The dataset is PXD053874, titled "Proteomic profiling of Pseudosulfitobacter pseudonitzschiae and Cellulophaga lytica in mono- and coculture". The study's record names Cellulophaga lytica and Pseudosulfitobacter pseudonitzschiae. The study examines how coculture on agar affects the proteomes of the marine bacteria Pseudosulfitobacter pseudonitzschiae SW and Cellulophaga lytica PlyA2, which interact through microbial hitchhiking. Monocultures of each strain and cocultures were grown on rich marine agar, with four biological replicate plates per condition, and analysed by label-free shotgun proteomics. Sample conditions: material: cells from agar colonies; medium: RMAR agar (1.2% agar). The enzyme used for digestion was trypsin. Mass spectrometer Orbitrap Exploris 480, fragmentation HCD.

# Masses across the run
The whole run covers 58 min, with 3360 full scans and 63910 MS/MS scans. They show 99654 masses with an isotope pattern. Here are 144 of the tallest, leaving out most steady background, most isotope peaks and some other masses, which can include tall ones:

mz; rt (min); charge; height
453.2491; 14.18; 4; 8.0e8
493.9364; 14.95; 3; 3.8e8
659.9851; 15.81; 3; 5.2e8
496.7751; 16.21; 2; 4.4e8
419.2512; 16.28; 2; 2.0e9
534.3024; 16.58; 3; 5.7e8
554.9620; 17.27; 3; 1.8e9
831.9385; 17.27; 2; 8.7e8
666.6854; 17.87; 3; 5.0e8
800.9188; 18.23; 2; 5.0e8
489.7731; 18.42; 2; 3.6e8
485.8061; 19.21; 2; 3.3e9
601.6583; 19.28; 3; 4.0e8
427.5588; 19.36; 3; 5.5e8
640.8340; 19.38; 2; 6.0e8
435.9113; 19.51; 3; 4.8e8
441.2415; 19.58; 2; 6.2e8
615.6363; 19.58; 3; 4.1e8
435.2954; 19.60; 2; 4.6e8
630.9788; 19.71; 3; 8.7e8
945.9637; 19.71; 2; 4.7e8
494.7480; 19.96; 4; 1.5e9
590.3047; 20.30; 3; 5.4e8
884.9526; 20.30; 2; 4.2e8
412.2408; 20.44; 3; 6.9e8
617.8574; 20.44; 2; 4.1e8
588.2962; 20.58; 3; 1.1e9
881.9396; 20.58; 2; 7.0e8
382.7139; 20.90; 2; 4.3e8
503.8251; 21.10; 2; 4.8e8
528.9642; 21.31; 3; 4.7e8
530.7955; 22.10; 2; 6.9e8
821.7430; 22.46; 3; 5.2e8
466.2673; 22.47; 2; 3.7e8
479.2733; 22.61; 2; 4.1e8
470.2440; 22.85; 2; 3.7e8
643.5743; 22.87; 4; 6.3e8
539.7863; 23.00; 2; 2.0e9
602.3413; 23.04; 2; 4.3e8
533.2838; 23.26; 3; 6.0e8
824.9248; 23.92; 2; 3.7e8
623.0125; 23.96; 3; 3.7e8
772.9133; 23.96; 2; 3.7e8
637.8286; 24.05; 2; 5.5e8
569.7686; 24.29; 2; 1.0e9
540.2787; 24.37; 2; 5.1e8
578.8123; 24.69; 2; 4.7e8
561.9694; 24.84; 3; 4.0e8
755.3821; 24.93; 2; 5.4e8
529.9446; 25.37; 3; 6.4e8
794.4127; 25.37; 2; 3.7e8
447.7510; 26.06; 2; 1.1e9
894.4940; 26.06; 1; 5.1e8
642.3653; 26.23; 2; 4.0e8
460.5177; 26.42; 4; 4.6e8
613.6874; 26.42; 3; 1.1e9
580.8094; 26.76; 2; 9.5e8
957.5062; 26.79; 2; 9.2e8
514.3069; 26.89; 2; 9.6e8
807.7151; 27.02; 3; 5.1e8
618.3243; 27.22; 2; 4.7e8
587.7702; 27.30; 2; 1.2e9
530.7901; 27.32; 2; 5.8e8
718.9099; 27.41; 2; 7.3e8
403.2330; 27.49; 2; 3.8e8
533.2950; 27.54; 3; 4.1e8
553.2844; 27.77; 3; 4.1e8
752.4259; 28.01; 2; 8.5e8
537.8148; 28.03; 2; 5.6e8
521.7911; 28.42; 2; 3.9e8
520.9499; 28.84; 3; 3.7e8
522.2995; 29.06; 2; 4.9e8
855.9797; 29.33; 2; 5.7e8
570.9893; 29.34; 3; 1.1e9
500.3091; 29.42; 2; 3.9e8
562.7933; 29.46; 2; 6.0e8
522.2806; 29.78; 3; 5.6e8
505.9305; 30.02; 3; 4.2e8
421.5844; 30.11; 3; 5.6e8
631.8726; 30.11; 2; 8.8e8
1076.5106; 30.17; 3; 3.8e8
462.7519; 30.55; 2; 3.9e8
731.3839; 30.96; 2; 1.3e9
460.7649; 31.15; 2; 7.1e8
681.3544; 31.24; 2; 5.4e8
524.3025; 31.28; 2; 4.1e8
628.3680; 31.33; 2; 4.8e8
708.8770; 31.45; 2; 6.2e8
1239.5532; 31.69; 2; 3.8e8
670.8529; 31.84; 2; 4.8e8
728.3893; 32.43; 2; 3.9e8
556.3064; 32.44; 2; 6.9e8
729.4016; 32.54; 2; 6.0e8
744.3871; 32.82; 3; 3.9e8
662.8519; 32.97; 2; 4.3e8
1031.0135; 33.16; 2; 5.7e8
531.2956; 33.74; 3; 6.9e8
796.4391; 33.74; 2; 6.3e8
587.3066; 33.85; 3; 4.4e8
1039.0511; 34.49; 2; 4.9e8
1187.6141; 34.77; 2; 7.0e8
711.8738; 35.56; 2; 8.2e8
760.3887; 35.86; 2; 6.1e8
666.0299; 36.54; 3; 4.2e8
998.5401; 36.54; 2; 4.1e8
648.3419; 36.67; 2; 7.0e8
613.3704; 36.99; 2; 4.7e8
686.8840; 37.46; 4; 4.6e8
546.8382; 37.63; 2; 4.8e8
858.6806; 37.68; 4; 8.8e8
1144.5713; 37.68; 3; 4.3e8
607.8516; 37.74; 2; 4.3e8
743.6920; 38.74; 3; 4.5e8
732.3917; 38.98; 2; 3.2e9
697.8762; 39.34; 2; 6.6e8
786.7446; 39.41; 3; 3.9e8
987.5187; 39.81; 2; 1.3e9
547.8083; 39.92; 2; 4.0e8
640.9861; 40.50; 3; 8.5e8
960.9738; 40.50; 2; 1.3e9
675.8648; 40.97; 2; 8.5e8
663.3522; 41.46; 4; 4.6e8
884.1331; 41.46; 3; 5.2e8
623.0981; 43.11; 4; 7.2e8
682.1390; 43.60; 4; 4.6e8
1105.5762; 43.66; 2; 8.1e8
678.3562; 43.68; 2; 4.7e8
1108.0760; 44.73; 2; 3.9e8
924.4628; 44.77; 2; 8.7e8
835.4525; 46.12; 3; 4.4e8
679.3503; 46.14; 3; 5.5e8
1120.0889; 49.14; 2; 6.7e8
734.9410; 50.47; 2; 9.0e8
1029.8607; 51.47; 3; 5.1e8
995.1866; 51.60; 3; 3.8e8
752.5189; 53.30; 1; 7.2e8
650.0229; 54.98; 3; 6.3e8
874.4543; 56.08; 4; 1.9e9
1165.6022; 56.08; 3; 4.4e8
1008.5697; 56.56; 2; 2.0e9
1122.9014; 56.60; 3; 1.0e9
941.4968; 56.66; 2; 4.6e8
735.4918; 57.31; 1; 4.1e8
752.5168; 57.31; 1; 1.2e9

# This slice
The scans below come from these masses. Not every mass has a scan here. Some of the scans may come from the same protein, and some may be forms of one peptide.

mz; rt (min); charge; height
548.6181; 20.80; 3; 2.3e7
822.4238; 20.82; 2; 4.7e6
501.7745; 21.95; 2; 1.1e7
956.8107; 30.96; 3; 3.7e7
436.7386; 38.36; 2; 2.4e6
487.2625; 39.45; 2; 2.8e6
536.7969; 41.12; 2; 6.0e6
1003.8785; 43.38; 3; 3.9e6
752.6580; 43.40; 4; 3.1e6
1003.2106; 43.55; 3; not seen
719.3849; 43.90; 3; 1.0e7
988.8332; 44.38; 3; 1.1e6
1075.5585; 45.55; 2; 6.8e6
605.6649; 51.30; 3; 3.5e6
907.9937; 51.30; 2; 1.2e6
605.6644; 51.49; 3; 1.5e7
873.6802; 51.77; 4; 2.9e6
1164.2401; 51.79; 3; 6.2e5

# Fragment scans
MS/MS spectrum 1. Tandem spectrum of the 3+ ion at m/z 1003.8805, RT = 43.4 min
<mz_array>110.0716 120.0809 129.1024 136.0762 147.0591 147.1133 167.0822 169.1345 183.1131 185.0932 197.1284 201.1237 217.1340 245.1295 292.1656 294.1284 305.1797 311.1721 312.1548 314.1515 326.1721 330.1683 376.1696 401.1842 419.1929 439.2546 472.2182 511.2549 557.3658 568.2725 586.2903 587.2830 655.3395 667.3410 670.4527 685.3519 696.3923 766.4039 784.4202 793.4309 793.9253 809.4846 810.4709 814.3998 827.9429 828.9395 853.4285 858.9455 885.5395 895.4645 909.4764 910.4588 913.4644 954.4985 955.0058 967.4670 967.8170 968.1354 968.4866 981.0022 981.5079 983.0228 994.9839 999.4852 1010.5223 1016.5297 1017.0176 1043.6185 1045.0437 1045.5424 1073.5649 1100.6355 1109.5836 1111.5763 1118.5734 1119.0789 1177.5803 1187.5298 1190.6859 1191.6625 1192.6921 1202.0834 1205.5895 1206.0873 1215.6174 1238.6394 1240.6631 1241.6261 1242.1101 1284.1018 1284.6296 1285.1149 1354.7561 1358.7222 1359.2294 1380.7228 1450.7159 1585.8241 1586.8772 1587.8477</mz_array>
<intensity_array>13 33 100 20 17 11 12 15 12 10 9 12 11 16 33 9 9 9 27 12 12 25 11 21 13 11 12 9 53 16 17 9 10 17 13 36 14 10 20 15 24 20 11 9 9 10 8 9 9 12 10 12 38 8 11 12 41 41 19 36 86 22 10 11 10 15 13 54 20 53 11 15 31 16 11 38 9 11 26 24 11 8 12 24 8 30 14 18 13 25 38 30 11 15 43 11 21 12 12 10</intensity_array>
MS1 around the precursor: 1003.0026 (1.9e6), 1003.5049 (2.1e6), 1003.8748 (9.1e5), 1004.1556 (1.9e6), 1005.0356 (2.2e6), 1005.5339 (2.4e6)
Annotation: 147.11 [y(1)+ +K] | 557.37 [y(5)+] | 670.45 [y(6)+ +L] | 885.54 [y(8)+ +SQ] | 1043.62 [y(10)+ +GT] | 1190.69 [y(11)+ +F] | 954.50 [y(17)++] | 1358.72 [y(24)++] | 292.17 [b(2)+ +YK] | 1100.64 [b(9)+] | 827.94 [b(14)++] | 909.48 [b(15)++ +Y] | 983.02 [b(16)++ +F] | 129.10 [y(1)-H2O+] | 120.08 [imm. F] | 136.08 [imm. Y] | 955.01 [y(17)++ 13C] | 1359.23 [y(24)++ 13C]
Best match: YKPDLIKEIPNVDEYFGTSQLPSLLK selected as M+2 [90%]

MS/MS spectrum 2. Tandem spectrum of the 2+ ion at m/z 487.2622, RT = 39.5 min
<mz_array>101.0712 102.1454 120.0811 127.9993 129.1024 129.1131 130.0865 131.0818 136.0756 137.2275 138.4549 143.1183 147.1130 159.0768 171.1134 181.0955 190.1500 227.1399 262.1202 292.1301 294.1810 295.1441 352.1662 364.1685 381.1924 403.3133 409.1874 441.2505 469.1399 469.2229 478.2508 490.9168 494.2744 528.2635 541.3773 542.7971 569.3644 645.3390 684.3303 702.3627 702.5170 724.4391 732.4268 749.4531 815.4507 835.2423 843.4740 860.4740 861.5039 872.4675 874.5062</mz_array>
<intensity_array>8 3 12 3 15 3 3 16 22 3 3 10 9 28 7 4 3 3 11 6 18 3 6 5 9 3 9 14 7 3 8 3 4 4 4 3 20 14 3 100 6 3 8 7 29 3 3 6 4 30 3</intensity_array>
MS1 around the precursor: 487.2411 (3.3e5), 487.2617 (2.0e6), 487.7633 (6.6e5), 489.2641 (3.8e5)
Annotation: 147.11 [y(1)+ +K] | 294.18 [y(2)+ +F] | 441.25 [y(3)+ +F] | 645.34 [y(5)+ +GF] | 702.36 [y(6)+ +G] | 815.45 [y(7)+ +L] | 872.47 [y(8)+ +G] | 159.08 [b(2)+ +TG] | 129.10 [y(1)-H2O+] | 130.09 [y(1)-NH3+] | 131.08 [a(2)+] | 143.12 [int(GL-CO)] | 171.11 [int(GL)] | 262.12 [int(GGF)] | 295.14 [int(FF)] | 352.17 [int(GFF)] | 409.19 [int(GGFF)] | 120.08 [imm. F]
Best match: TGLGGFFFK [99%]

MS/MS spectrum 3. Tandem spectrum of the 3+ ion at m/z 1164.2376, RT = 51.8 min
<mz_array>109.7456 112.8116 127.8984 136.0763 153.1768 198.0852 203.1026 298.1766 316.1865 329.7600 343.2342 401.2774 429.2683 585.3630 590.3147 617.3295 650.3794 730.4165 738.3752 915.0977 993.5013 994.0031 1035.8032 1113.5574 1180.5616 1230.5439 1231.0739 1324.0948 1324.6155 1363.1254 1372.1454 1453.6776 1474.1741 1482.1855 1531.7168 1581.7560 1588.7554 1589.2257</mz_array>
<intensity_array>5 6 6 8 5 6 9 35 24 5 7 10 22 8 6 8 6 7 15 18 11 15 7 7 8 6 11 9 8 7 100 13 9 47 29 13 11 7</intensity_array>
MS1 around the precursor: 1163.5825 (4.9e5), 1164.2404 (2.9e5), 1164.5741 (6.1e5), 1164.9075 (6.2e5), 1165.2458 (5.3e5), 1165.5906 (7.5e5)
Annotation: 738.38 [y(5)+] | 993.50 [y(15)++] | 1372.15 [y(22)++] | 1453.68 [y(23)++ +Y] | 1482.19 [y(24)++ +G] | 1531.72 [y(25)++ +V] | 203.10 [b(2)+ +TT] | 316.19 [b(3)+ +L] | 429.27 [b(4)+ +I] | 585.36 [b(6)+ +VG] | 590.31 [y(4)-NH3+] | 1363.13 [y(22)-H2O++] | 298.18 [b(3)-H2O+] | 730.42 [b(7)-H2O+] | 401.28 [a(4)+] | 343.23 [int(TLK)] | 136.08 [imm. Y] | 994.00 [y(15)++ 13C]
Best match: TTLIVGYPGETEEDFETLKQWVTDMRFER [90%]

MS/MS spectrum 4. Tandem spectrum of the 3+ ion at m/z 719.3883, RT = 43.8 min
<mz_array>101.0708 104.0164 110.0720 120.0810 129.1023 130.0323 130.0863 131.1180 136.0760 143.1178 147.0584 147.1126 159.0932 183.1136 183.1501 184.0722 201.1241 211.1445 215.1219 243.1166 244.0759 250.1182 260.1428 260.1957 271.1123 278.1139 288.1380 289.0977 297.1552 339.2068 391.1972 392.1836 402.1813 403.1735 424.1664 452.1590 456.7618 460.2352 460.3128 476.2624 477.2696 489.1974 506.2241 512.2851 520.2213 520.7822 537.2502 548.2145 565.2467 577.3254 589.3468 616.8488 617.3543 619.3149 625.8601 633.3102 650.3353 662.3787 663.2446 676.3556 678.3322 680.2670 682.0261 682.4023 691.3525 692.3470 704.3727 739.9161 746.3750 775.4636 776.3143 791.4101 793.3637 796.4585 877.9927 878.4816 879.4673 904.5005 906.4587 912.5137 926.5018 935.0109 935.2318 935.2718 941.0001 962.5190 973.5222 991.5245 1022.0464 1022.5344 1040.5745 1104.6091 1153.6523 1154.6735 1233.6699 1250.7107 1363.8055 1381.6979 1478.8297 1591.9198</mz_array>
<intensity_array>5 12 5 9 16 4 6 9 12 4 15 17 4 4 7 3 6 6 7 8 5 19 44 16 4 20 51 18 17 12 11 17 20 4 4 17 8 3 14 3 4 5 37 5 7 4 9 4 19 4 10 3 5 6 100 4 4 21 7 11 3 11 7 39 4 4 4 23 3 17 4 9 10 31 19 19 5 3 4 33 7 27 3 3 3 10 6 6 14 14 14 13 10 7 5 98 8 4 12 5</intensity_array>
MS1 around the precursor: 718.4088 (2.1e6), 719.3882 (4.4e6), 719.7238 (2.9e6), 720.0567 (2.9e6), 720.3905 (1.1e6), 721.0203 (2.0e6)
Annotation: 147.11 [y(1)+ +K] | 260.20 [y(2)+ +L] | 460.31 [y(4)+ +SI] | 662.38 [y(6)+ +SD] | 775.46 [y(7)+ +I] | 912.51 [y(8)+ +H] | 456.76 [y(8)++] | 1040.57 [y(9)+ +Q] | 520.78 [y(9)++] | 1153.65 [y(10)+ +L] | 577.33 [y(10)++] | 1250.71 [y(11)+ +P] | 625.86 [y(11)++] | 1363.81 [y(12)+ +I] | 682.40 [y(12)++] | 1478.83 [y(13)+ +D] | 739.92 [y(13)++] | 1591.92 [y(14)+ +L] | 796.46 [y(14)++] | 877.99 [y(15)++ +Y] | 935.01 [y(16)++ +N] | 1022.05 [y(17)++ +C[+71.0371]] | 288.14 [b(2)+ +IC[+71.0371]] | 402.18 [b(3)+ +N] | 565.25 [b(4)+ +Y] | 678.33 [b(5)+ +L] | 793.36 [b(6)+ +D] | 1381.70 [b(11)+] | 691.35 [b(11)++] | 791.41 [b(13)++ +IS] | 129.10 [y(1)-H2O+] | 130.09 [y(1)-NH3+] | 512.29 [y(9)-NH3++] | 1233.67 [y(11)-NH3+] | 616.85 [y(11)-H2O++] | 617.35 [y(11)-NH3++] | 926.50 [y(16)-NH3++] | 548.21 [b(4)-NH3+] | 260.14 [a(2)+] | 537.25 [a(4)+] | 650.34 [a(5)+] | 183.11 [int(IS-H2O)] | 183.15 [int(IP-CO)] | 201.12 [int(IS)] | 211.14 [int(IP)] | 250.12 [int(NY-CO)] | 278.11 [int(NY)] | 289.10 [int(C[+71.0371]N)] | 391.20 [int(NYL)] | 392.18 [int(YLD)] | 452.16 [int(C[+71.0371]NY)] | 476.26 [int(PLQH)] | 506.22 [int(NYLD)] | 589.35 [int(PLQHI)] | 101.07 [imm. Q] | 110.07 [imm. H] | 136.08 [imm. Y]
Best match: IC[+71.0371]NYLDIPLQHISDSILK [90%]

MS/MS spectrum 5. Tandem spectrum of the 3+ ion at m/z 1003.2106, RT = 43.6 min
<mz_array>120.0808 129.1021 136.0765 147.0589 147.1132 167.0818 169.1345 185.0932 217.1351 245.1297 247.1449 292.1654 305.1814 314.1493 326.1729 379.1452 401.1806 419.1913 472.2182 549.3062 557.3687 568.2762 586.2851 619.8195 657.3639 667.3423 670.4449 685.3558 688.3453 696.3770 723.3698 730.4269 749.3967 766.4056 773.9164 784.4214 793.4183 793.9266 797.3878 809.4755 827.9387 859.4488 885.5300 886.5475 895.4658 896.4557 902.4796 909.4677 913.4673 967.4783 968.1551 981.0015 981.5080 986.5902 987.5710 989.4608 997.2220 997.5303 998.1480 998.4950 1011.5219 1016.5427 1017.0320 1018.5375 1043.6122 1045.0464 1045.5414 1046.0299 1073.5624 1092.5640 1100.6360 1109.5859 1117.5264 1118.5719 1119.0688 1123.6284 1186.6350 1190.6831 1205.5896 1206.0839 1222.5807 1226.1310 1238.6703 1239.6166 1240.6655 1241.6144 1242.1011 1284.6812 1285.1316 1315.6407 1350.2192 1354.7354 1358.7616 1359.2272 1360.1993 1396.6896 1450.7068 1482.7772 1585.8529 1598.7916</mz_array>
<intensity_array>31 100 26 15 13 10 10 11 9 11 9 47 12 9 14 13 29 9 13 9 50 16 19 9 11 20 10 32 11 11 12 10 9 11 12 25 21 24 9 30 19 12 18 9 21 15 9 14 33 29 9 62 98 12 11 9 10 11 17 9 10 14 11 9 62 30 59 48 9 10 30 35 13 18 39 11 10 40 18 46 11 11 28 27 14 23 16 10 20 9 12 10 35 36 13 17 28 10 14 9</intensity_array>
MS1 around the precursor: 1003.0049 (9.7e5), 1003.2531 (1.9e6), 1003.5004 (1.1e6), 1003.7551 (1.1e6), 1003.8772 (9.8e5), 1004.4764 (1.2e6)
Annotation: 147.11 [y(1)+ +K] | 557.37 [y(5)+] | 670.44 [y(6)+ +L] | 885.53 [y(8)+ +SQ] | 986.59 [y(9)+ +T] | 1043.61 [y(10)+ +G] | 1190.68 [y(11)+ +F] | 1482.78 [y(13)+ +EY] | 292.17 [b(2)+ +YK] | 730.43 [b(6)+] | 1100.64 [b(9)+ +KEI] | 827.94 [b(14)++] | 909.47 [b(15)++ +Y] | 1011.52 [b(17)++ +FG] | 1226.13 [b(21)++] | 129.10 [y(1)-H2O+] | 1350.22 [y(24)-NH3++] | 997.53 [p-NH3+++] | 326.17 [int(PDL)] | 120.08 [imm. F] | 136.08 [imm. Y]
Best match: YKPDLIKEIPNVDEYFGTSQLPSLLK [90%]

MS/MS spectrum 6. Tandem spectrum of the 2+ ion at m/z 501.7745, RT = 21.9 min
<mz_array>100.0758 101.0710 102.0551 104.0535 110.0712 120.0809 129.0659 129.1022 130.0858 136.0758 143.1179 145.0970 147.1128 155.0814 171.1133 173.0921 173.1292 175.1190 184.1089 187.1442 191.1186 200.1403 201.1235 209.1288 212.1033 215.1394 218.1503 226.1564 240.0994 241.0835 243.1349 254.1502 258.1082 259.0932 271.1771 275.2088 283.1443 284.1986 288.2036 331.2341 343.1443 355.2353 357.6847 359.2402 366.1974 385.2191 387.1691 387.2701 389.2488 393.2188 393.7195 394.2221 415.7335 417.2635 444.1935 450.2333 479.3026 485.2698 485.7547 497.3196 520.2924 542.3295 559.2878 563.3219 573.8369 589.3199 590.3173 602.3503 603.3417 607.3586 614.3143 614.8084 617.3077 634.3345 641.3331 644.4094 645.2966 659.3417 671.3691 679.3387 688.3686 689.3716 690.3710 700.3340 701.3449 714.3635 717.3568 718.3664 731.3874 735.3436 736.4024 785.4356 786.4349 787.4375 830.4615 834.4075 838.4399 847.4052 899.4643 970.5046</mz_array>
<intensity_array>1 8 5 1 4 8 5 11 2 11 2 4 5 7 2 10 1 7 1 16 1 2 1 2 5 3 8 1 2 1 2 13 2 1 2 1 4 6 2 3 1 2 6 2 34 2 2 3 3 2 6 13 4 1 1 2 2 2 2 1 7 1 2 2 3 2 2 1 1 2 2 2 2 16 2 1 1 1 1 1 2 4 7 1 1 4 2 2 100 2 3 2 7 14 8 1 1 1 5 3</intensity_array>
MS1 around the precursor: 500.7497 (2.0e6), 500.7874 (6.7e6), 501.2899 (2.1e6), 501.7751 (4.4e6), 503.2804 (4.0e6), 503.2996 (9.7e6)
Annotation: 175.12 [y(1)+ +R] | 288.20 [y(2)+ +I] | 389.25 [y(3)+ +T] | 520.29 [y(4)+ +M] | 634.33 [y(5)+ +N] | 731.39 [y(6)+ +P] | 366.20 [y(6)++] | 830.46 [y(7)+ +V] | 415.73 [y(7)++] | 173.09 [b(2)+ +AT] | 271.18 [y(2)-NH3+] | 617.31 [y(5)-NH3+] | 714.36 [y(6)-NH3+] | 357.68 [y(6)-NH3++] | 155.08 [b(2)-H2O+] | 254.15 [b(3)-H2O+] | 145.10 [a(2)+] | 173.13 [int(TV-CO)] | 184.11 [int(PN-CO)] | 187.14 [int(TI-CO)] | 201.12 [int(TV)] | 212.10 [int(PN)] | 215.14 [int(TI)] | 343.14 [int(PNM)] | 444.19 [int(PNMT)] | 104.05 [imm. M]
Best match: ATVPNMTIR [99%]
Likely interfering peptide: GAEQFAYEQGFKK (3+, m/z 501.58): 129.07 [b(2)+] | 147.11 [y(1)+] | 258.11 [b(3)+] | 275.21 [y(2)+] | 607.36 [y(5)+] | 736.40 [y(6)+] | 899.46 [y(7)+] | 970.50 [y(8)+]

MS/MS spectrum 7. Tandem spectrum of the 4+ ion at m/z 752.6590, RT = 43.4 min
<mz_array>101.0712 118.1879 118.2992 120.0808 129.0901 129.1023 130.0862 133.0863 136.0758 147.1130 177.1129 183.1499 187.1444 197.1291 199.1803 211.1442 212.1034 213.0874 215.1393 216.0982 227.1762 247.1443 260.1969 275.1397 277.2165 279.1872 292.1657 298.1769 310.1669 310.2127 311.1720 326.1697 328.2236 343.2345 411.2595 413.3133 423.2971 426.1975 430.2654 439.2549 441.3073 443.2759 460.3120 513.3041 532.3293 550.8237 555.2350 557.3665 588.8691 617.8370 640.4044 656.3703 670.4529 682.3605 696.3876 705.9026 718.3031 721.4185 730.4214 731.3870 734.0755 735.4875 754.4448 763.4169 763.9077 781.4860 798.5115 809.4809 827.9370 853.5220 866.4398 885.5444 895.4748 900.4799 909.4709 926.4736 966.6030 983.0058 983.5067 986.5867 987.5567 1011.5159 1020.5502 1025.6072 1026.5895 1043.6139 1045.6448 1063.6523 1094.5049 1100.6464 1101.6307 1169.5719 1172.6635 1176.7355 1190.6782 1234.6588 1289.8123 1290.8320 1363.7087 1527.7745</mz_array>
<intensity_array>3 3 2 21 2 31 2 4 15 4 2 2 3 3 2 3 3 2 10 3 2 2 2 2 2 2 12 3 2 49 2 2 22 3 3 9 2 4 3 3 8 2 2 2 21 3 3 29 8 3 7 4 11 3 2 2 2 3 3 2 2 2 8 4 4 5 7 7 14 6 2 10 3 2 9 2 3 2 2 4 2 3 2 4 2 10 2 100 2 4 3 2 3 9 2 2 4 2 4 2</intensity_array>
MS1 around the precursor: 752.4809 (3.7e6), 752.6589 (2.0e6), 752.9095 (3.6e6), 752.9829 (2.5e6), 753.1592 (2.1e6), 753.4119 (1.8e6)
The same neutral mass as scan 5, in a different charge state and at about the same time. Shared peaks include scan 5's b(17)++, y(1)+, y(5)+, y(6)+, y(8)+, y(9)+, y(10)+ and y(11)+.
Annotation: 147.11 [y(1)+ +K] | 260.20 [y(2)+ +L] | 187.14 [y(3)++ +L] | 460.31 [y(4)+ +S] | 557.37 [y(5)+ +P] | 279.19 [y(5)++] | 670.45 [y(6)+ +L] | 798.51 [y(7)+ +Q] | 885.54 [y(8)+ +S] | 443.28 [y(8)++] | 986.59 [y(9)+ +T] | 1043.61 [y(10)+ +G] | 1190.68 [y(11)+ +F] | 292.17 [b(2)+ +YK] | 730.42 [b(6)+] | 987.56 [b(8)+ +KE] | 1100.65 [b(9)+ +I] | 550.82 [b(9)++] | 656.37 [b(11)++ +PN] | 705.90 [b(12)++ +V] | 763.42 [b(13)++ +D] | 827.94 [b(14)++ +E] | 909.47 [b(15)++ +Y] | 983.01 [b(16)++ +F] | 1011.52 [b(17)++ +G] | 1169.57 [b(20)++ +TSQ] | 129.10 [y(1)-H2O+] | 130.09 [y(1)-NH3+] | 781.49 [y(7)-NH3+] | 1025.61 [y(10)-H2O+] | 1026.59 [y(10)-NH3+] | 513.30 [y(10)-H2O++] | 1172.66 [y(11)-H2O+] | 275.14 [b(2)-NH3+] | 900.48 [b(15)-H2O++] | 298.18 [int(LPS)] | 311.17 [int(PNV)] | 326.17 [int(PDL)] | 411.26 [int(LPSL)] | 426.20 [int(PNVD)] | 439.25 [int(PDLI)] | 718.30 [int(PNVDEY)] | 101.07 [imm. Q] | 120.08 [imm. F] | 136.08 [imm. Y] | 983.51 [b(16)++ 13C]
Best match: YKPDLIKEIPNVDEYFGTSQLPSLLK [99%]
Likely interfering peptide: LTILPLVNPISPVK (2+, m/z 752.48): 215.14 [b(2)+] | 328.22 [b(3)+] | 343.23 [y(3)+] | 430.27 [y(4)+] | 441.31 [b(4)+] | 640.40 [y(6)+] | 754.44 [y(7)+] | 966.60 [y(9)+] | 1063.65 [y(10)+] | 1176.74 [y(11)+]

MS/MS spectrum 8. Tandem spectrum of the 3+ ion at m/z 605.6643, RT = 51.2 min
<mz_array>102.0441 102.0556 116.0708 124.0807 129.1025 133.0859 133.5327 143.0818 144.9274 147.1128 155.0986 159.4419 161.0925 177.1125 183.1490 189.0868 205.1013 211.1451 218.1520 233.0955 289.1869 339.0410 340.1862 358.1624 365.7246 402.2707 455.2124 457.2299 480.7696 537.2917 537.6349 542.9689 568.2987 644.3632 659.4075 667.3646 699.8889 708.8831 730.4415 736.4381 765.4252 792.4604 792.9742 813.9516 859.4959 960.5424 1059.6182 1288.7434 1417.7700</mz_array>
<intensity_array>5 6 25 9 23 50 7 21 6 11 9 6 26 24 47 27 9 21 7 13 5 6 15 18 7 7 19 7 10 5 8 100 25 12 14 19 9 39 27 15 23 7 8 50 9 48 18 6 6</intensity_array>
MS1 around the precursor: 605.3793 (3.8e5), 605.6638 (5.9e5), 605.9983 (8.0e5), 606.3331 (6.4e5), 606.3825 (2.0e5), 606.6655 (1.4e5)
Annotation: 147.11 [y(1)+ +K] | 218.15 [y(2)+ +A] | 289.19 [y(3)+ +A] | 402.27 [y(4)+ +L] | 659.41 [y(6)+ +EK] | 730.44 [y(7)+ +A] | 365.72 [y(7)++] | 859.50 [y(8)+ +E] | 960.54 [y(9)+ +T] | 480.77 [y(9)++] | 1059.62 [y(10)+ +V] | 644.36 [y(12)++ +DL] | 708.88 [y(13)++ +E] | 765.43 [y(14)++ +I] | 813.95 [y(15)++ +P] | 542.97 [y(15)+++] | 189.09 [b(2)+ +ST] | 129.10 [y(1)-H2O+] | 161.09 [a(2)+] | 340.19 [int(PIE)] | 358.16 [int(IED)] | 455.21 [int(PIED)] | 457.23 [int(EDLV)] | 568.30 [int(PIEDL)] | 667.36 [int(PIEDLV)] | 102.06 [imm. E]
Best match: STPIEDLVTEAEKLAAK [99%]

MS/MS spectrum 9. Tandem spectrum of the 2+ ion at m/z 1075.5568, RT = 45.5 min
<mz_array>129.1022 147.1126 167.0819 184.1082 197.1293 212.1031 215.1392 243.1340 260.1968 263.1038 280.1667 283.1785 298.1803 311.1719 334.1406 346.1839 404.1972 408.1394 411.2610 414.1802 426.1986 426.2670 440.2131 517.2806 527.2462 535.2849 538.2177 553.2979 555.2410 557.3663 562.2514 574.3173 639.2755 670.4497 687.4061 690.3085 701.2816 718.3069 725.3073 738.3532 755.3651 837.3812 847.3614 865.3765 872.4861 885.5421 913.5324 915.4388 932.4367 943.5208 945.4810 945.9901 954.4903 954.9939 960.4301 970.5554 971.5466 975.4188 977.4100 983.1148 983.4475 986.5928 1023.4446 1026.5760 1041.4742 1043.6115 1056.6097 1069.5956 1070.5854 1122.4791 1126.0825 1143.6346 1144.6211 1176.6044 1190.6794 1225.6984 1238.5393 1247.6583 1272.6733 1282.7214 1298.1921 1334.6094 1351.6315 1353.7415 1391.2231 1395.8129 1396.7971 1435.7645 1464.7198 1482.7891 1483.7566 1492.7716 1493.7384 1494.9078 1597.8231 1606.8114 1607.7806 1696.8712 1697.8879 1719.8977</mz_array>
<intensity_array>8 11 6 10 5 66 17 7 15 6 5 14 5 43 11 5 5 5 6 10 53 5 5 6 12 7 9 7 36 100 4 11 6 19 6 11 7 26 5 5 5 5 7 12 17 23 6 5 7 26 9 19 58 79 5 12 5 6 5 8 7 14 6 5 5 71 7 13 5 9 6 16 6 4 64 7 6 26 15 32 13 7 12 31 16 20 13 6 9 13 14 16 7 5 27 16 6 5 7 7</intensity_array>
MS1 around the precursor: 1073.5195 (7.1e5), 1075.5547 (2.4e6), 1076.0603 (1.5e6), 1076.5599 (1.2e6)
Relative to scan 7, the neutral mass is about 857.51 Da lighter. Shared peaks include that scan's y(1)+, y(2)+, y(5)+, y(6)+, y(8)+, y(9)+, y(10)+ and y(11)+. Shifted by that mass: that scan's b(9)+ to 243.13 (b(2)+ here).
Annotation: 147.11 [y(1)+ +K] | 260.20 [y(2)+ +L] | 557.37 [y(5)+ +PSL] | 670.45 [y(6)+ +L] | 885.54 [y(8)+ +SQ] | 986.59 [y(9)+ +T] | 1043.61 [y(10)+ +G] | 1190.68 [y(11)+ +F] | 1353.74 [y(12)+ +Y] | 1482.79 [y(13)+ +E] | 1597.82 [y(14)+ +D] | 1696.87 [y(15)+ +V] | 954.49 [y(17)++ +PN] | 243.13 [b(2)+ +EI] | 553.30 [b(5)+ +PNV] | 960.43 [b(8)+ +DEY] | 129.10 [y(1)-H2O+] | 1026.58 [y(10)-NH3+] | 945.48 [y(17)-H2O++] | 535.28 [b(5)-H2O+] | 215.14 [a(2)+] | 932.44 [a(8)+] | 311.17 [int(PNV)] | 408.14 [int(DEY)] | 411.26 [int(LPSL)] | 426.20 [int(PNVD)] | 555.24 [int(PNVDE)] | 718.31 [int(PNVDEY)] | 945.99 [y(17)-H2O++ 13C] | 954.99 [y(17)++ 13C] | 1697.89 [y(15)+ 13C]
Best match: EIPNVDEYFGTSQLPSLLK [99%]

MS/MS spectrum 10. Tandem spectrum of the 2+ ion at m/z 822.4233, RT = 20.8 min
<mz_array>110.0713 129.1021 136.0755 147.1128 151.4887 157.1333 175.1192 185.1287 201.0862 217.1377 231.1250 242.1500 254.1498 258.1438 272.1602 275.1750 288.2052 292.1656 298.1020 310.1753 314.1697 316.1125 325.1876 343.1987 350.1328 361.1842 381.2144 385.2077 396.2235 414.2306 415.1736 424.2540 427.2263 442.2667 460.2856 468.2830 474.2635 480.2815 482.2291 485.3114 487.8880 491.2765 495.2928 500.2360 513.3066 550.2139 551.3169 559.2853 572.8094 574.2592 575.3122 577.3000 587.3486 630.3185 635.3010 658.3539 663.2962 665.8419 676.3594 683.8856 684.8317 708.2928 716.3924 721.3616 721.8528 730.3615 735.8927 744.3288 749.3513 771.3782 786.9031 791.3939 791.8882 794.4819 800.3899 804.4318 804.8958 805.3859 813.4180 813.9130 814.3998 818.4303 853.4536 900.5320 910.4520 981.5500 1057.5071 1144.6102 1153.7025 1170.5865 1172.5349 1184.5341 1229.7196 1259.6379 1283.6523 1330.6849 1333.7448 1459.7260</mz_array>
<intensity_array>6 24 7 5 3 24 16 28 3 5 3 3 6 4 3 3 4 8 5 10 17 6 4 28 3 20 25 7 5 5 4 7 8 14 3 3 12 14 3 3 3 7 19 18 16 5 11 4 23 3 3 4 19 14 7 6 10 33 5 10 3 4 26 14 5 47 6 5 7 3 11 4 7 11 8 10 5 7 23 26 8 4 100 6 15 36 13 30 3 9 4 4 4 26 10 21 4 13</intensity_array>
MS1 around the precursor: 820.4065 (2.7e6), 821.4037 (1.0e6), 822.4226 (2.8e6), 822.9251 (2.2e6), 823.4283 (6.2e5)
Annotation: 175.12 [y(1)+ +R] | 361.18 [y(3)+ +GE] | 474.26 [y(4)+ +I] | 587.35 [y(5)+ +L] | 716.39 [y(6)+ +E] | 853.45 [y(7)+ +H] | 427.23 [y(7)++] | 981.55 [y(8)+ +K] | 491.28 [y(8)++] | 1144.61 [y(9)+ +Y] | 572.81 [y(9)++] | 1259.64 [y(10)+ +D] | 630.32 [y(10)++] | 1330.68 [y(11)+ +A] | 665.84 [y(11)++] | 1459.73 [y(12)+ +E] | 730.36 [y(12)++] | 786.90 [y(13)++ +L] | 185.13 [b(2)+ +AL] | 314.17 [b(3)+ +E] | 385.21 [b(4)+ +A] | 500.24 [b(5)+ +D] | 663.30 [b(6)+ +Y] | 791.39 [b(7)+ +K] | 1057.51 [b(9)+ +HE] | 1170.59 [b(10)+ +L] | 1283.65 [b(11)+ +I] | 721.36 [y(12)-H2O++] | 721.85 [y(12)-NH3++] | 482.23 [b(5)-H2O+] | 910.45 [b(8)-H2O+] | 157.13 [a(2)+] | 635.30 [a(6)+] | 813.42 [p-H2O++] | 813.91 [p-NH3++] | 201.09 [int(EA)] | 292.17 [int(YK)] | 298.10 [int(EAD-H2O)] | 316.11 [int(EAD)] | 350.13 [int(ADY)] | 110.07 [imm. H] | 136.08 [imm. Y]
Best match: ALEADYKHELIGER [99%]
Likely interfering peptide: NYHDTILLVDKGQK (2+, m/z 822.44): 147.11 [y(1)+] | 415.17 [b(3)+] | 460.29 [y(4)+] | 575.31 [y(5)+] | 744.33 [b(6)+]

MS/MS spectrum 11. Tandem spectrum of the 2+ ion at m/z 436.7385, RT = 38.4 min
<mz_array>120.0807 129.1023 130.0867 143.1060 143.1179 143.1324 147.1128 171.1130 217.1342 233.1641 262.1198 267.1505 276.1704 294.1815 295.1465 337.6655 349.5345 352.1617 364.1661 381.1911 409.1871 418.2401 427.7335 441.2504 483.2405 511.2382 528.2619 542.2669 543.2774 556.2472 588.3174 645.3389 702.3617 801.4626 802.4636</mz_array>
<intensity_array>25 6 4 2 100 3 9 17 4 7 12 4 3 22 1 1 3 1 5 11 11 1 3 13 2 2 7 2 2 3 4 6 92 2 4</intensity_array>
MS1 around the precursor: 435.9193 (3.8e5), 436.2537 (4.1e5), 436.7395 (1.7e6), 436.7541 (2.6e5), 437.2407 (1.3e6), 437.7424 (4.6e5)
Relative to scan 2, this peptide measures about 101.05 Da lighter. Recurring here: that scan's y(1)+, y(2)+, y(3)+, y(5)+ and y(6)+.
Annotation: 147.11 [y(1)+ +K] | 294.18 [y(2)+ +F] | 441.25 [y(3)+ +F] | 588.32 [y(4)+ +F] | 645.34 [y(5)+ +G] | 702.36 [y(6)+ +G] | 171.11 [b(2)+ +GL] | 129.10 [y(1)-H2O+] | 130.09 [y(1)-NH3+] | 276.17 [y(2)-H2O+] | 143.12 [a(2)+] | 427.73 [p-H2O++] | 262.12 [int(GGF)] | 267.15 [int(FF-CO)] | 295.15 [int(FF)] | 409.19 [int(GGFF)] | 120.08 [imm. F]
Best match: GLGGFFFK [99%]

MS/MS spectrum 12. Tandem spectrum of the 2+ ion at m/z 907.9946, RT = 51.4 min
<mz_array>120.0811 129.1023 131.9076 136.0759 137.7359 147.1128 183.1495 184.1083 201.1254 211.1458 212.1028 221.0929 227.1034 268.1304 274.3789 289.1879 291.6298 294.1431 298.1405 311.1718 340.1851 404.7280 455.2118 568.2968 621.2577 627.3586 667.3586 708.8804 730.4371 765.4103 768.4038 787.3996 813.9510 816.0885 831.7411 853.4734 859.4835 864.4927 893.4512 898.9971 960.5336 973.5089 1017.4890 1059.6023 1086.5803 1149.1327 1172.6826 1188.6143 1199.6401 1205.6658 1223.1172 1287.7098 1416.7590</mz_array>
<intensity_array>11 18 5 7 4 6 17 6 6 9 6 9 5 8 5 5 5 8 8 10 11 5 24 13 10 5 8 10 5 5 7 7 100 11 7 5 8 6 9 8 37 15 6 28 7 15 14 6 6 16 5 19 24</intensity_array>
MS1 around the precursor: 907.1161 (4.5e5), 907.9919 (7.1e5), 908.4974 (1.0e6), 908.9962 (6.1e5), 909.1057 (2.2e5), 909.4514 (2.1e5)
Same neutral mass as scan 8, at another charge and at about the same time. Recurring here: scan 8's y(3)+, y(7)+, y(8)+, y(9)+, y(10)+, y(13)++, y(14)++ and y(15)++.
Annotation: 147.11 [y(1)+ +K] | 289.19 [y(3)+ +AA] | 730.44 [y(7)+] | 859.48 [y(8)+ +E] | 960.53 [y(9)+ +T] | 1059.60 [y(10)+ +V] | 1172.68 [y(11)+ +L] | 1287.71 [y(12)+ +D] | 1416.76 [y(13)+ +E] | 708.88 [y(13)++] | 765.41 [y(14)++ +I] | 813.95 [y(15)++ +P] | 129.10 [y(1)-H2O+] | 201.13 [y(2)-NH3+] | 268.13 [b(3)-H2O+] | 899.00 [p-H2O++] | 340.19 [int(PIE)] | 455.21 [int(PIED)] | 568.30 [int(PIEDL)]
Best match: STPIEDLVTEAEKLAAK [99%]

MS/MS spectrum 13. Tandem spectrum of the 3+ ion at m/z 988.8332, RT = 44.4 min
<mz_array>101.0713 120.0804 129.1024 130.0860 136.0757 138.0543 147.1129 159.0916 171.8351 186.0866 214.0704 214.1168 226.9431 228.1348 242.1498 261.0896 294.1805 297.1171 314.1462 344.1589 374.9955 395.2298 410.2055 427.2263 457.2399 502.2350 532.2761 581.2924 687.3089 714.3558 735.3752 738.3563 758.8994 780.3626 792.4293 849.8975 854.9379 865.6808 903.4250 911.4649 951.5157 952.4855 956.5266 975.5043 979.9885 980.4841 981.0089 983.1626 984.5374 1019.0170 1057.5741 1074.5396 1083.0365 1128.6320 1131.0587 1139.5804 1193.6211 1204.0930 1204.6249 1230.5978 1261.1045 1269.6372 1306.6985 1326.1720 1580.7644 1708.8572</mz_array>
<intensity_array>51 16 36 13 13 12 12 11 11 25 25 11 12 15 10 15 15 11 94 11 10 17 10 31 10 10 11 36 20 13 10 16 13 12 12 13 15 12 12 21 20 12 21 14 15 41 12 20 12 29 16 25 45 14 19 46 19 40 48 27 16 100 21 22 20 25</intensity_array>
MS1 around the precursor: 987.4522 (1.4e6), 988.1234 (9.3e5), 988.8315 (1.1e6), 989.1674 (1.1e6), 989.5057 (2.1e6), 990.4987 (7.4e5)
Annotation: 147.11 [y(1)+ +K] | 294.18 [y(2)+ +F] | 395.23 [y(3)+ +T] | 581.29 [y(5)+ +GE] | 951.52 [y(8)+ +EKI] | 1193.62 [y(10)+ +NQ] | 1306.70 [y(11)+ +L] | 1708.86 [y(14)+ +SWE] | 854.94 [y(14)++] | 911.46 [y(15)++ +I] | 975.50 [y(16)++ +Q] | 1019.02 [y(17)++ +S] | 1083.04 [y(18)++ +Q] | 1139.58 [y(19)++ +I] | 1204.09 [y(20)++ +E] | 1269.64 [y(21)++ +M] | 1326.17 [y(22)++ +I] | 186.09 [b(2)+ +AN] | 314.15 [b(3)+ +Q] | 427.23 [b(4)+ +I] | 687.31 [b(6)+ +ME] | 129.10 [y(1)-H2O+] | 130.09 [y(1)-NH3+] | 1074.54 [y(18)-NH3++] | 1131.06 [y(19)-NH3++] | 1261.10 [y(21)-NH3++] | 297.12 [b(3)-NH3+] | 410.21 [b(4)-NH3+] | 983.16 [p-NH3+++] | 228.13 [int(LN)] | 242.15 [int(QI)] | 261.09 [int(ME)] | 344.16 [int(QSQ)] | 457.24 [int(IQSQ)] | 502.24 [int(QIME)] | 101.07 [imm. Q] | 120.08 [imm. F] | 159.09 [imm. W]
Best match: ANQIMEIQSQISWELNQEKIGETFK [99%]

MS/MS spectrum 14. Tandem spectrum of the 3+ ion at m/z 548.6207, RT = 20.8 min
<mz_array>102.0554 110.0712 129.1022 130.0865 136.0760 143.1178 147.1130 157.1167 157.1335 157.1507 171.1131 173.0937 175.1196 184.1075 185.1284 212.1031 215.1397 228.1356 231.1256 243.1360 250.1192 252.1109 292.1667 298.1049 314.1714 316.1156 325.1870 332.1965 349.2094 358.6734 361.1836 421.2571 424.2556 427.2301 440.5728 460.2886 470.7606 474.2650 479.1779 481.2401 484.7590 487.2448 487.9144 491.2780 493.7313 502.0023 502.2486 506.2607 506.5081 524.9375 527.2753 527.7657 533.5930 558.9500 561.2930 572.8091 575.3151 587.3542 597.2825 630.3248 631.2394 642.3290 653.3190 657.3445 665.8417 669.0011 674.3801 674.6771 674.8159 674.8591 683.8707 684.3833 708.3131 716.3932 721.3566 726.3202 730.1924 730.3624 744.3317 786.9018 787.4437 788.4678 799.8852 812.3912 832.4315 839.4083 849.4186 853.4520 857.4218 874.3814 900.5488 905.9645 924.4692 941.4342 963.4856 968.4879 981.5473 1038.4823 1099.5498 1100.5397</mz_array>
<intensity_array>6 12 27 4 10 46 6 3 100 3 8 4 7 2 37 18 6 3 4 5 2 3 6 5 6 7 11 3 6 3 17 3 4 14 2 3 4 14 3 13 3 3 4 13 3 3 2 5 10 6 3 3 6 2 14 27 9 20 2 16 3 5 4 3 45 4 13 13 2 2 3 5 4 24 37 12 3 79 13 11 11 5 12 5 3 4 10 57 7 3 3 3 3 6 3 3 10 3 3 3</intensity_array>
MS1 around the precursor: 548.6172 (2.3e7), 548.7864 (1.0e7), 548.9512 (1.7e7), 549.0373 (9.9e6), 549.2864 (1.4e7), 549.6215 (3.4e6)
The same neutral mass as scan 10, at another charge and at about the same time. The peaks in common include that scan's y(7)++, y(8)+, y(8)++, y(9)++, y(10)++, y(11)++, y(12)++ and y(13)++.
Annotation: 175.12 [y(1)+ +R] | 361.18 [y(3)+ +GE] | 474.27 [y(4)+ +I] | 587.35 [y(5)+ +L] | 716.39 [y(6)+ +E] | 853.45 [y(7)+ +H] | 427.23 [y(7)++] | 981.55 [y(8)+ +K] | 491.28 [y(8)++] | 572.81 [y(9)++ +Y] | 630.32 [y(10)++ +D] | 665.84 [y(11)++ +A] | 730.36 [y(12)++ +E] | 487.24 [y(12)+++] | 786.90 [y(13)++ +L] | 524.94 [y(13)+++] | 185.13 [b(2)+ +AL] | 314.17 [b(3)+ +E] | 642.33 [b(11)++] | 721.36 [y(12)-H2O++] | 157.13 [a(2)+] | 143.12 [int(IG-CO)] | 171.11 [int(IG)] | 215.14 [int(LE-CO)] | 243.14 [int(LE)] | 292.17 [int(YK)] | 298.10 [int(EAD-H2O)] | 316.12 [int(EAD)] | 479.18 [int(EADY)] | 102.06 [imm. E] | 110.07 [imm. H] | 136.08 [imm. Y]
Best match: ALEADYKHELIGER [99%]

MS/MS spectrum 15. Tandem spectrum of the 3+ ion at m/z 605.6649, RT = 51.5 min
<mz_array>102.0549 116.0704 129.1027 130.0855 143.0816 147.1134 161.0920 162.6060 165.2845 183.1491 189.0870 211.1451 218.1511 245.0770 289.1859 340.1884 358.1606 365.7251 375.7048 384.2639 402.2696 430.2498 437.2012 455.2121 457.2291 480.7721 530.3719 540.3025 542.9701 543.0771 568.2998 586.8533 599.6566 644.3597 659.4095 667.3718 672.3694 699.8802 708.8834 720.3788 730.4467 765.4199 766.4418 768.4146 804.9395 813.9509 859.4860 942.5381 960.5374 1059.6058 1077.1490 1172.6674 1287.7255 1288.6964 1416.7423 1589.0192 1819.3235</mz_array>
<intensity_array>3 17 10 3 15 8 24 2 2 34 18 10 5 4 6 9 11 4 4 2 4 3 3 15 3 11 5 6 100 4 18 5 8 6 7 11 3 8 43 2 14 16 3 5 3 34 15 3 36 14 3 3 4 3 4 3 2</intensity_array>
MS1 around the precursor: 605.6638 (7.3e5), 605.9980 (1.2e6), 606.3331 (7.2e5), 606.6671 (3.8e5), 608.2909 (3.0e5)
The same neutral mass as scan 12, in a different charge state and at about the same time. The peaks in common include scan 12's y(9)+, y(10)+, y(11)+, y(12)+, y(13)+, y(13)++, y(14)++ and y(15)++.
Annotation: 147.11 [y(1)+ +K] | 218.15 [y(2)+ +A] | 289.19 [y(3)+ +A] | 402.27 [y(4)+ +L] | 530.37 [y(5)+ +K] | 659.41 [y(6)+ +E] | 730.45 [y(7)+ +A] | 365.73 [y(7)++] | 859.49 [y(8)+ +E] | 430.25 [y(8)++] | 960.54 [y(9)+ +T] | 480.77 [y(9)++] | 1059.61 [y(10)+ +V] | 1172.67 [y(11)+ +L] | 586.85 [y(11)++] | 1287.73 [y(12)+ +D] | 644.36 [y(12)++] | 1416.74 [y(13)+ +E] | 708.88 [y(13)++] | 765.42 [y(14)++ +I] | 813.95 [y(15)++ +P] | 542.97 [y(15)+++] | 189.09 [b(2)+ +ST] | 129.10 [y(1)-H2O+] | 130.09 [y(1)-NH3+] | 384.26 [y(4)-H2O+] | 942.54 [y(9)-H2O+] | 699.88 [y(13)-H2O++] | 804.94 [y(15)-H2O++] | 161.09 [a(2)+] | 599.66 [p-H2O+++] | 143.08 [int(AA)] | 183.15 [int(PI-CO)] | 211.15 [int(PI)] | 245.08 [int(ED)] | 340.19 [int(PIE)] | 358.16 [int(IED)] | 455.21 [int(PIED)] | 457.23 [int(EDLV)] | 568.30 [int(PIEDL)] | 102.05 [imm. E]
Best match: STPIEDLVTEAEKLAAK [99%]

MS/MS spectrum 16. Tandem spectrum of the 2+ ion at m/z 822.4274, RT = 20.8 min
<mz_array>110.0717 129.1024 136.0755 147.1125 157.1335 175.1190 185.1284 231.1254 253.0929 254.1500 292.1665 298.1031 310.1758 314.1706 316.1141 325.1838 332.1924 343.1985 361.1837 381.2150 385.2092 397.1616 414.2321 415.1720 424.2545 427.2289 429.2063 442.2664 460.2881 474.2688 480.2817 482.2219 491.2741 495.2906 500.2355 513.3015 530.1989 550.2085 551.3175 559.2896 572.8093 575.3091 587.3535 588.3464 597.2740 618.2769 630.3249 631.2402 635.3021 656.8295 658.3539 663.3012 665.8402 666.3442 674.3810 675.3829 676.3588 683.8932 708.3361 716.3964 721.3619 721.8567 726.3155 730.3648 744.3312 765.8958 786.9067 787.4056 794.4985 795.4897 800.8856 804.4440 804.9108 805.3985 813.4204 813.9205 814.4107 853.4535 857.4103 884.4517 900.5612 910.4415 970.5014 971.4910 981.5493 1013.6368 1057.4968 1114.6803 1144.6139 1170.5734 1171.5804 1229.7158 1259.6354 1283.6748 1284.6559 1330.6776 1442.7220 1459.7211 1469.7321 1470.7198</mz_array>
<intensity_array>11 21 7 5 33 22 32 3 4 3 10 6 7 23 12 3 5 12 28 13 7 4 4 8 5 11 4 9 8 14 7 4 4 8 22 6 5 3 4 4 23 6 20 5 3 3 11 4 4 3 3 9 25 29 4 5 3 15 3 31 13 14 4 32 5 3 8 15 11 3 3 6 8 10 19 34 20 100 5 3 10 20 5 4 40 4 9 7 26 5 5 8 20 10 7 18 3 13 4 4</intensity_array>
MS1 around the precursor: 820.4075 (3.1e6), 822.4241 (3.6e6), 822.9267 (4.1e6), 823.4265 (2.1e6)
Same neutral mass as scan 14, in a different charge state and at about the same time. Recurring here: scan 14's y(7)++, y(8)+, y(8)++, y(9)++, y(10)++, y(11)++, y(12)++ and y(13)++.
Annotation: 175.12 [y(1)+ +R] | 361.18 [y(3)+ +GE] | 474.27 [y(4)+ +I] | 587.35 [y(5)+ +L] | 716.40 [y(6)+ +E] | 853.45 [y(7)+ +H] | 427.23 [y(7)++] | 981.55 [y(8)+ +K] | 491.27 [y(8)++] | 1144.61 [y(9)+ +Y] | 572.81 [y(9)++] | 1259.64 [y(10)+ +D] | 630.32 [y(10)++] | 1330.68 [y(11)+ +A] | 665.84 [y(11)++] | 1459.72 [y(12)+ +E] | 730.36 [y(12)++] | 786.91 [y(13)++ +L] | 185.13 [b(2)+ +AL] | 314.17 [b(3)+ +E] | 385.21 [b(4)+ +A] | 500.24 [b(5)+ +D] | 663.30 [b(6)+ +Y] | 1057.50 [b(9)+ +KHE] | 1170.57 [b(10)+ +L] | 1283.67 [b(11)+ +I] | 1469.73 [b(13)+ +GE] | 656.83 [y(11)-H2O++] | 721.36 [y(12)-H2O++] | 721.86 [y(12)-NH3++] | 482.22 [b(5)-H2O+] | 910.44 [b(8)-H2O+] | 157.13 [a(2)+] | 635.30 [a(6)+] | 813.42 [p-H2O++] | 813.92 [p-NH3++] | 292.17 [int(YK)] | 298.10 [int(EAD-H2O)] | 316.11 [int(EAD)] | 110.07 [imm. H] | 136.08 [imm. Y] | 666.34 [y(11)++ 13C] | 787.41 [y(13)++ 13C] | 1171.58 [b(10)+ 13C]
Best match: ALEADYKHELIGER [99%]
Likely interfering peptide: NYHDTILLVDKGQK (2+, m/z 822.44): 147.11 [y(1)+] | 332.19 [y(3)+] | 415.17 [b(3)+] | 460.29 [y(4)+] | 530.20 [b(4)+] | 674.38 [y(6)+] | 744.33 [b(6)+] | 970.50 [b(8)+] | 1013.64 [y(9)+] | 1114.68 [y(10)+] | 1229.72 [y(11)+]

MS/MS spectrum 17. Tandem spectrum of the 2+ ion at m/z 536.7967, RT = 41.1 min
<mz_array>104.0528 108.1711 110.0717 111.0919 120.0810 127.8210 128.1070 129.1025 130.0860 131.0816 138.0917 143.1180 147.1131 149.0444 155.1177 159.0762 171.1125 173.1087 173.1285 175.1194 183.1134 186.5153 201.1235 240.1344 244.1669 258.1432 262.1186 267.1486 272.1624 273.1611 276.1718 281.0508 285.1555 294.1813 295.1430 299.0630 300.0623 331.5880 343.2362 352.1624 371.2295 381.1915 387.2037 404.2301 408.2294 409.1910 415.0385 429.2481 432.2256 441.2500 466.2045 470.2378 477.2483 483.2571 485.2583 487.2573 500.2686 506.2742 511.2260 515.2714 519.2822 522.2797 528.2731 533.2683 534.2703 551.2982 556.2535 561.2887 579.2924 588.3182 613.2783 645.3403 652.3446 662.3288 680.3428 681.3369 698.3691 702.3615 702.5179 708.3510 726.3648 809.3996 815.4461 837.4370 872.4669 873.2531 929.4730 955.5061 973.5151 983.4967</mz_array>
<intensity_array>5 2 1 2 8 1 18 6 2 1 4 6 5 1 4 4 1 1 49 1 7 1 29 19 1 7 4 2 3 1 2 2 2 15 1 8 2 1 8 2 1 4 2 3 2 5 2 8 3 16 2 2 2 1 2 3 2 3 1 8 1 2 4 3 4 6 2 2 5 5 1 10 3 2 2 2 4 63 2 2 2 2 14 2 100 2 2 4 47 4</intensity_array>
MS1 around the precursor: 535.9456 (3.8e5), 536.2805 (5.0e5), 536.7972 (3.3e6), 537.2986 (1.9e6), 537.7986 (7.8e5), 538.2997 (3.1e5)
Relative to scan 2, the neutral mass is about 99.07 Da heavier. The peaks in common include scan 2's y(1)+, y(2)+, y(3)+, y(5)+, y(6)+, y(7)+ and y(8)+. Shifted by that mass: that scan's b(2)+ to 258.14 (b(3)+ here).
Annotation: 147.11 [y(1)+ +K] | 294.18 [y(2)+ +F] | 441.25 [y(3)+ +F] | 588.32 [y(4)+ +F] | 645.34 [y(5)+ +G] | 702.36 [y(6)+ +G] | 815.45 [y(7)+ +L] | 408.23 [y(7)++] | 872.47 [y(8)+ +G] | 973.52 [y(9)+ +T] | 487.26 [y(9)++] | 201.12 [b(2)+ +VT] | 258.14 [b(3)+ +G] | 371.23 [b(4)+ +L] | 129.10 [y(1)-H2O+] | 130.09 [y(1)-NH3+] | 276.17 [y(2)-H2O+] | 955.51 [y(9)-H2O+] | 183.11 [b(2)-H2O+] | 240.13 [b(3)-H2O+] | 173.13 [a(2)+] | 343.24 [a(4)+] | 131.08 [int(TG-CO)] | 143.12 [int(GL-CO)] | 159.08 [int(TG)] | 171.11 [int(GL)] | 262.12 [int(GGF)] | 267.15 [int(FF-CO)] | 272.16 [int(TGL)] | 285.16 [int(GLGG)] | 295.14 [int(FF)] | 120.08 [imm. F]
Best match: VTGLGGFFFK [99%]

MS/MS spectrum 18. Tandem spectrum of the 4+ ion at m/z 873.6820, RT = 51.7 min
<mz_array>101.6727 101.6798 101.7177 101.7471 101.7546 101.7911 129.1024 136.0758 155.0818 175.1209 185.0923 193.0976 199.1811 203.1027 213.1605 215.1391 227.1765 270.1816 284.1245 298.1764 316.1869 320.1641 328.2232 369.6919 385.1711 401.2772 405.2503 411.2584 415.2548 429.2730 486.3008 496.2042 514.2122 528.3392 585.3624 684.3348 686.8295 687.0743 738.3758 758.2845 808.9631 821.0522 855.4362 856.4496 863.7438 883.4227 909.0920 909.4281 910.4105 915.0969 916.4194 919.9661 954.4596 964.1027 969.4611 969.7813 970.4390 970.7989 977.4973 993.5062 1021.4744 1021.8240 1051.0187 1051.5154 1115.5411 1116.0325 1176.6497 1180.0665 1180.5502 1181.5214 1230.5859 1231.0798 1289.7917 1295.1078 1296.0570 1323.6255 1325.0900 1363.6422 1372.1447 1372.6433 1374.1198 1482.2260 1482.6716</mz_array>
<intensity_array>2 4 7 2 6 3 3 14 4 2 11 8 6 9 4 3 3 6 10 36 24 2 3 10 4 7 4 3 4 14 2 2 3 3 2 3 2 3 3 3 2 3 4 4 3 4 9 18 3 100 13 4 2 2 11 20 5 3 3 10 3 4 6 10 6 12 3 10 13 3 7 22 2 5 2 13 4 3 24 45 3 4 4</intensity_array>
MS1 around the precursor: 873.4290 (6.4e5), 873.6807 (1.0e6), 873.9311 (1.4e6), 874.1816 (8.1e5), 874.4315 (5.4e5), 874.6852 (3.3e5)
Annotation: 175.12 [y(1)+ +R] | 738.38 [y(5)+] | 369.69 [y(5)++] | 954.46 [y(7)+ +TD] | 684.33 [y(10)++ +QWV] | 855.44 [y(13)++ +TLK] | 919.97 [y(14)++ +E] | 993.51 [y(15)++ +F] | 1051.02 [y(16)++ +D] | 1115.54 [y(17)++ +E] | 1180.07 [y(18)++ +E] | 1230.59 [y(19)++ +T] | 1295.11 [y(20)++ +E] | 863.74 [y(20)+++] | 1323.63 [y(21)++ +G] | 1372.14 [y(22)++ +P] | 915.10 [y(22)+++] | 969.46 [y(23)+++ +Y] | 1021.47 [y(25)+++ +VG] | 203.10 [b(2)+ +TT] | 316.19 [b(3)+ +L] | 429.27 [b(4)+ +I] | 528.34 [b(5)+ +V] | 585.36 [b(6)+ +G] | 1363.64 [y(22)-NH3++] | 185.09 [b(2)-H2O+] | 298.18 [b(3)-H2O+] | 411.26 [b(4)-H2O+] | 401.28 [a(4)+] | 155.08 [int(PG)] | 199.18 [int(LI-CO)] | 213.16 [int(IV)] | 215.14 [int(TL)] | 227.18 [int(LI)] | 270.18 [int(IVG)] | 284.12 [int(PGE)] | 320.16 [int(VGY)] | 328.22 [int(TLI)] | 385.17 [int(PGET)] | 136.08 [imm. Y] | 1051.52 [y(16)++ 13C] | 1231.08 [y(19)++ 13C] | 1372.64 [y(22)++ 13C]
Best match: TTLIVGYPGETEEDFETLKQWVTDMRFER selected as M+1 [99%]

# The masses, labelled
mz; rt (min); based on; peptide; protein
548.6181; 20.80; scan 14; ALEADYKHELIGER; rimO
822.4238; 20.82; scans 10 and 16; ALEADYKHELIGER; rimO
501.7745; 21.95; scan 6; ATVPNMTIR; rimO
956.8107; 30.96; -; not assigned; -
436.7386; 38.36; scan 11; GLGGFFFK; Glyoxalase/bleomycin resistance protein/dioxygenase (F0RBF7)
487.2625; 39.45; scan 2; TGLGGFFFK; Glyoxalase/bleomycin resistance protein/dioxygenase (F0RBF7)
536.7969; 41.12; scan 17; VTGLGGFFFK; Glyoxalase/bleomycin resistance protein/dioxygenase (F0RBF7)
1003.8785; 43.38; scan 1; YKPDLIKEIPNVDEYFGTSQLPSLLK selected as M+2; rimO
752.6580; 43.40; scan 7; YKPDLIKEIPNVDEYFGTSQLPSLLK; rimO
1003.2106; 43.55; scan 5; YKPDLIKEIPNVDEYFGTSQLPSLLK; rimO
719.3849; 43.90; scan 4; IC[+71.0371]NYLDIPLQHISDSILK; rimO
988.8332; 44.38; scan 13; ANQIMEIQSQISWELNQEKIGETFK; rimO
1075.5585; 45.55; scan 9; EIPNVDEYFGTSQLPSLLK; rimO
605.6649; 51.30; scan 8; STPIEDLVTEAEKLAAK; rimO
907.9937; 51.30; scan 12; STPIEDLVTEAEKLAAK; rimO
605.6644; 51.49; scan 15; STPIEDLVTEAEKLAAK; rimO
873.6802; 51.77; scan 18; TTLIVGYPGETEEDFETLKQWVTDMRFER selected as M+1; rimO
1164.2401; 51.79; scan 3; TTLIVGYPGETEEDFETLKQWVTDMRFER; rimO

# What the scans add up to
- Scans 1, 3, 4, 5, 6, 7, 8, 9, 10, 12, 13, 14, 15, 16 and 18: 8 peptides of Ribosomal protein uS12 methylthiotransferase RimO (rimO, F0R9I8). These scans cover residues 92-131, 166-182, 247-264, 284-321 and 351-375 of its 433 residues.
- Scans 2, 11 and 17: 3 peptides of Glyoxalase/bleomycin resistance protein/dioxygenase (Celly_1755, F0RBF7). These scans cover residues 5-14 of its 128 residues.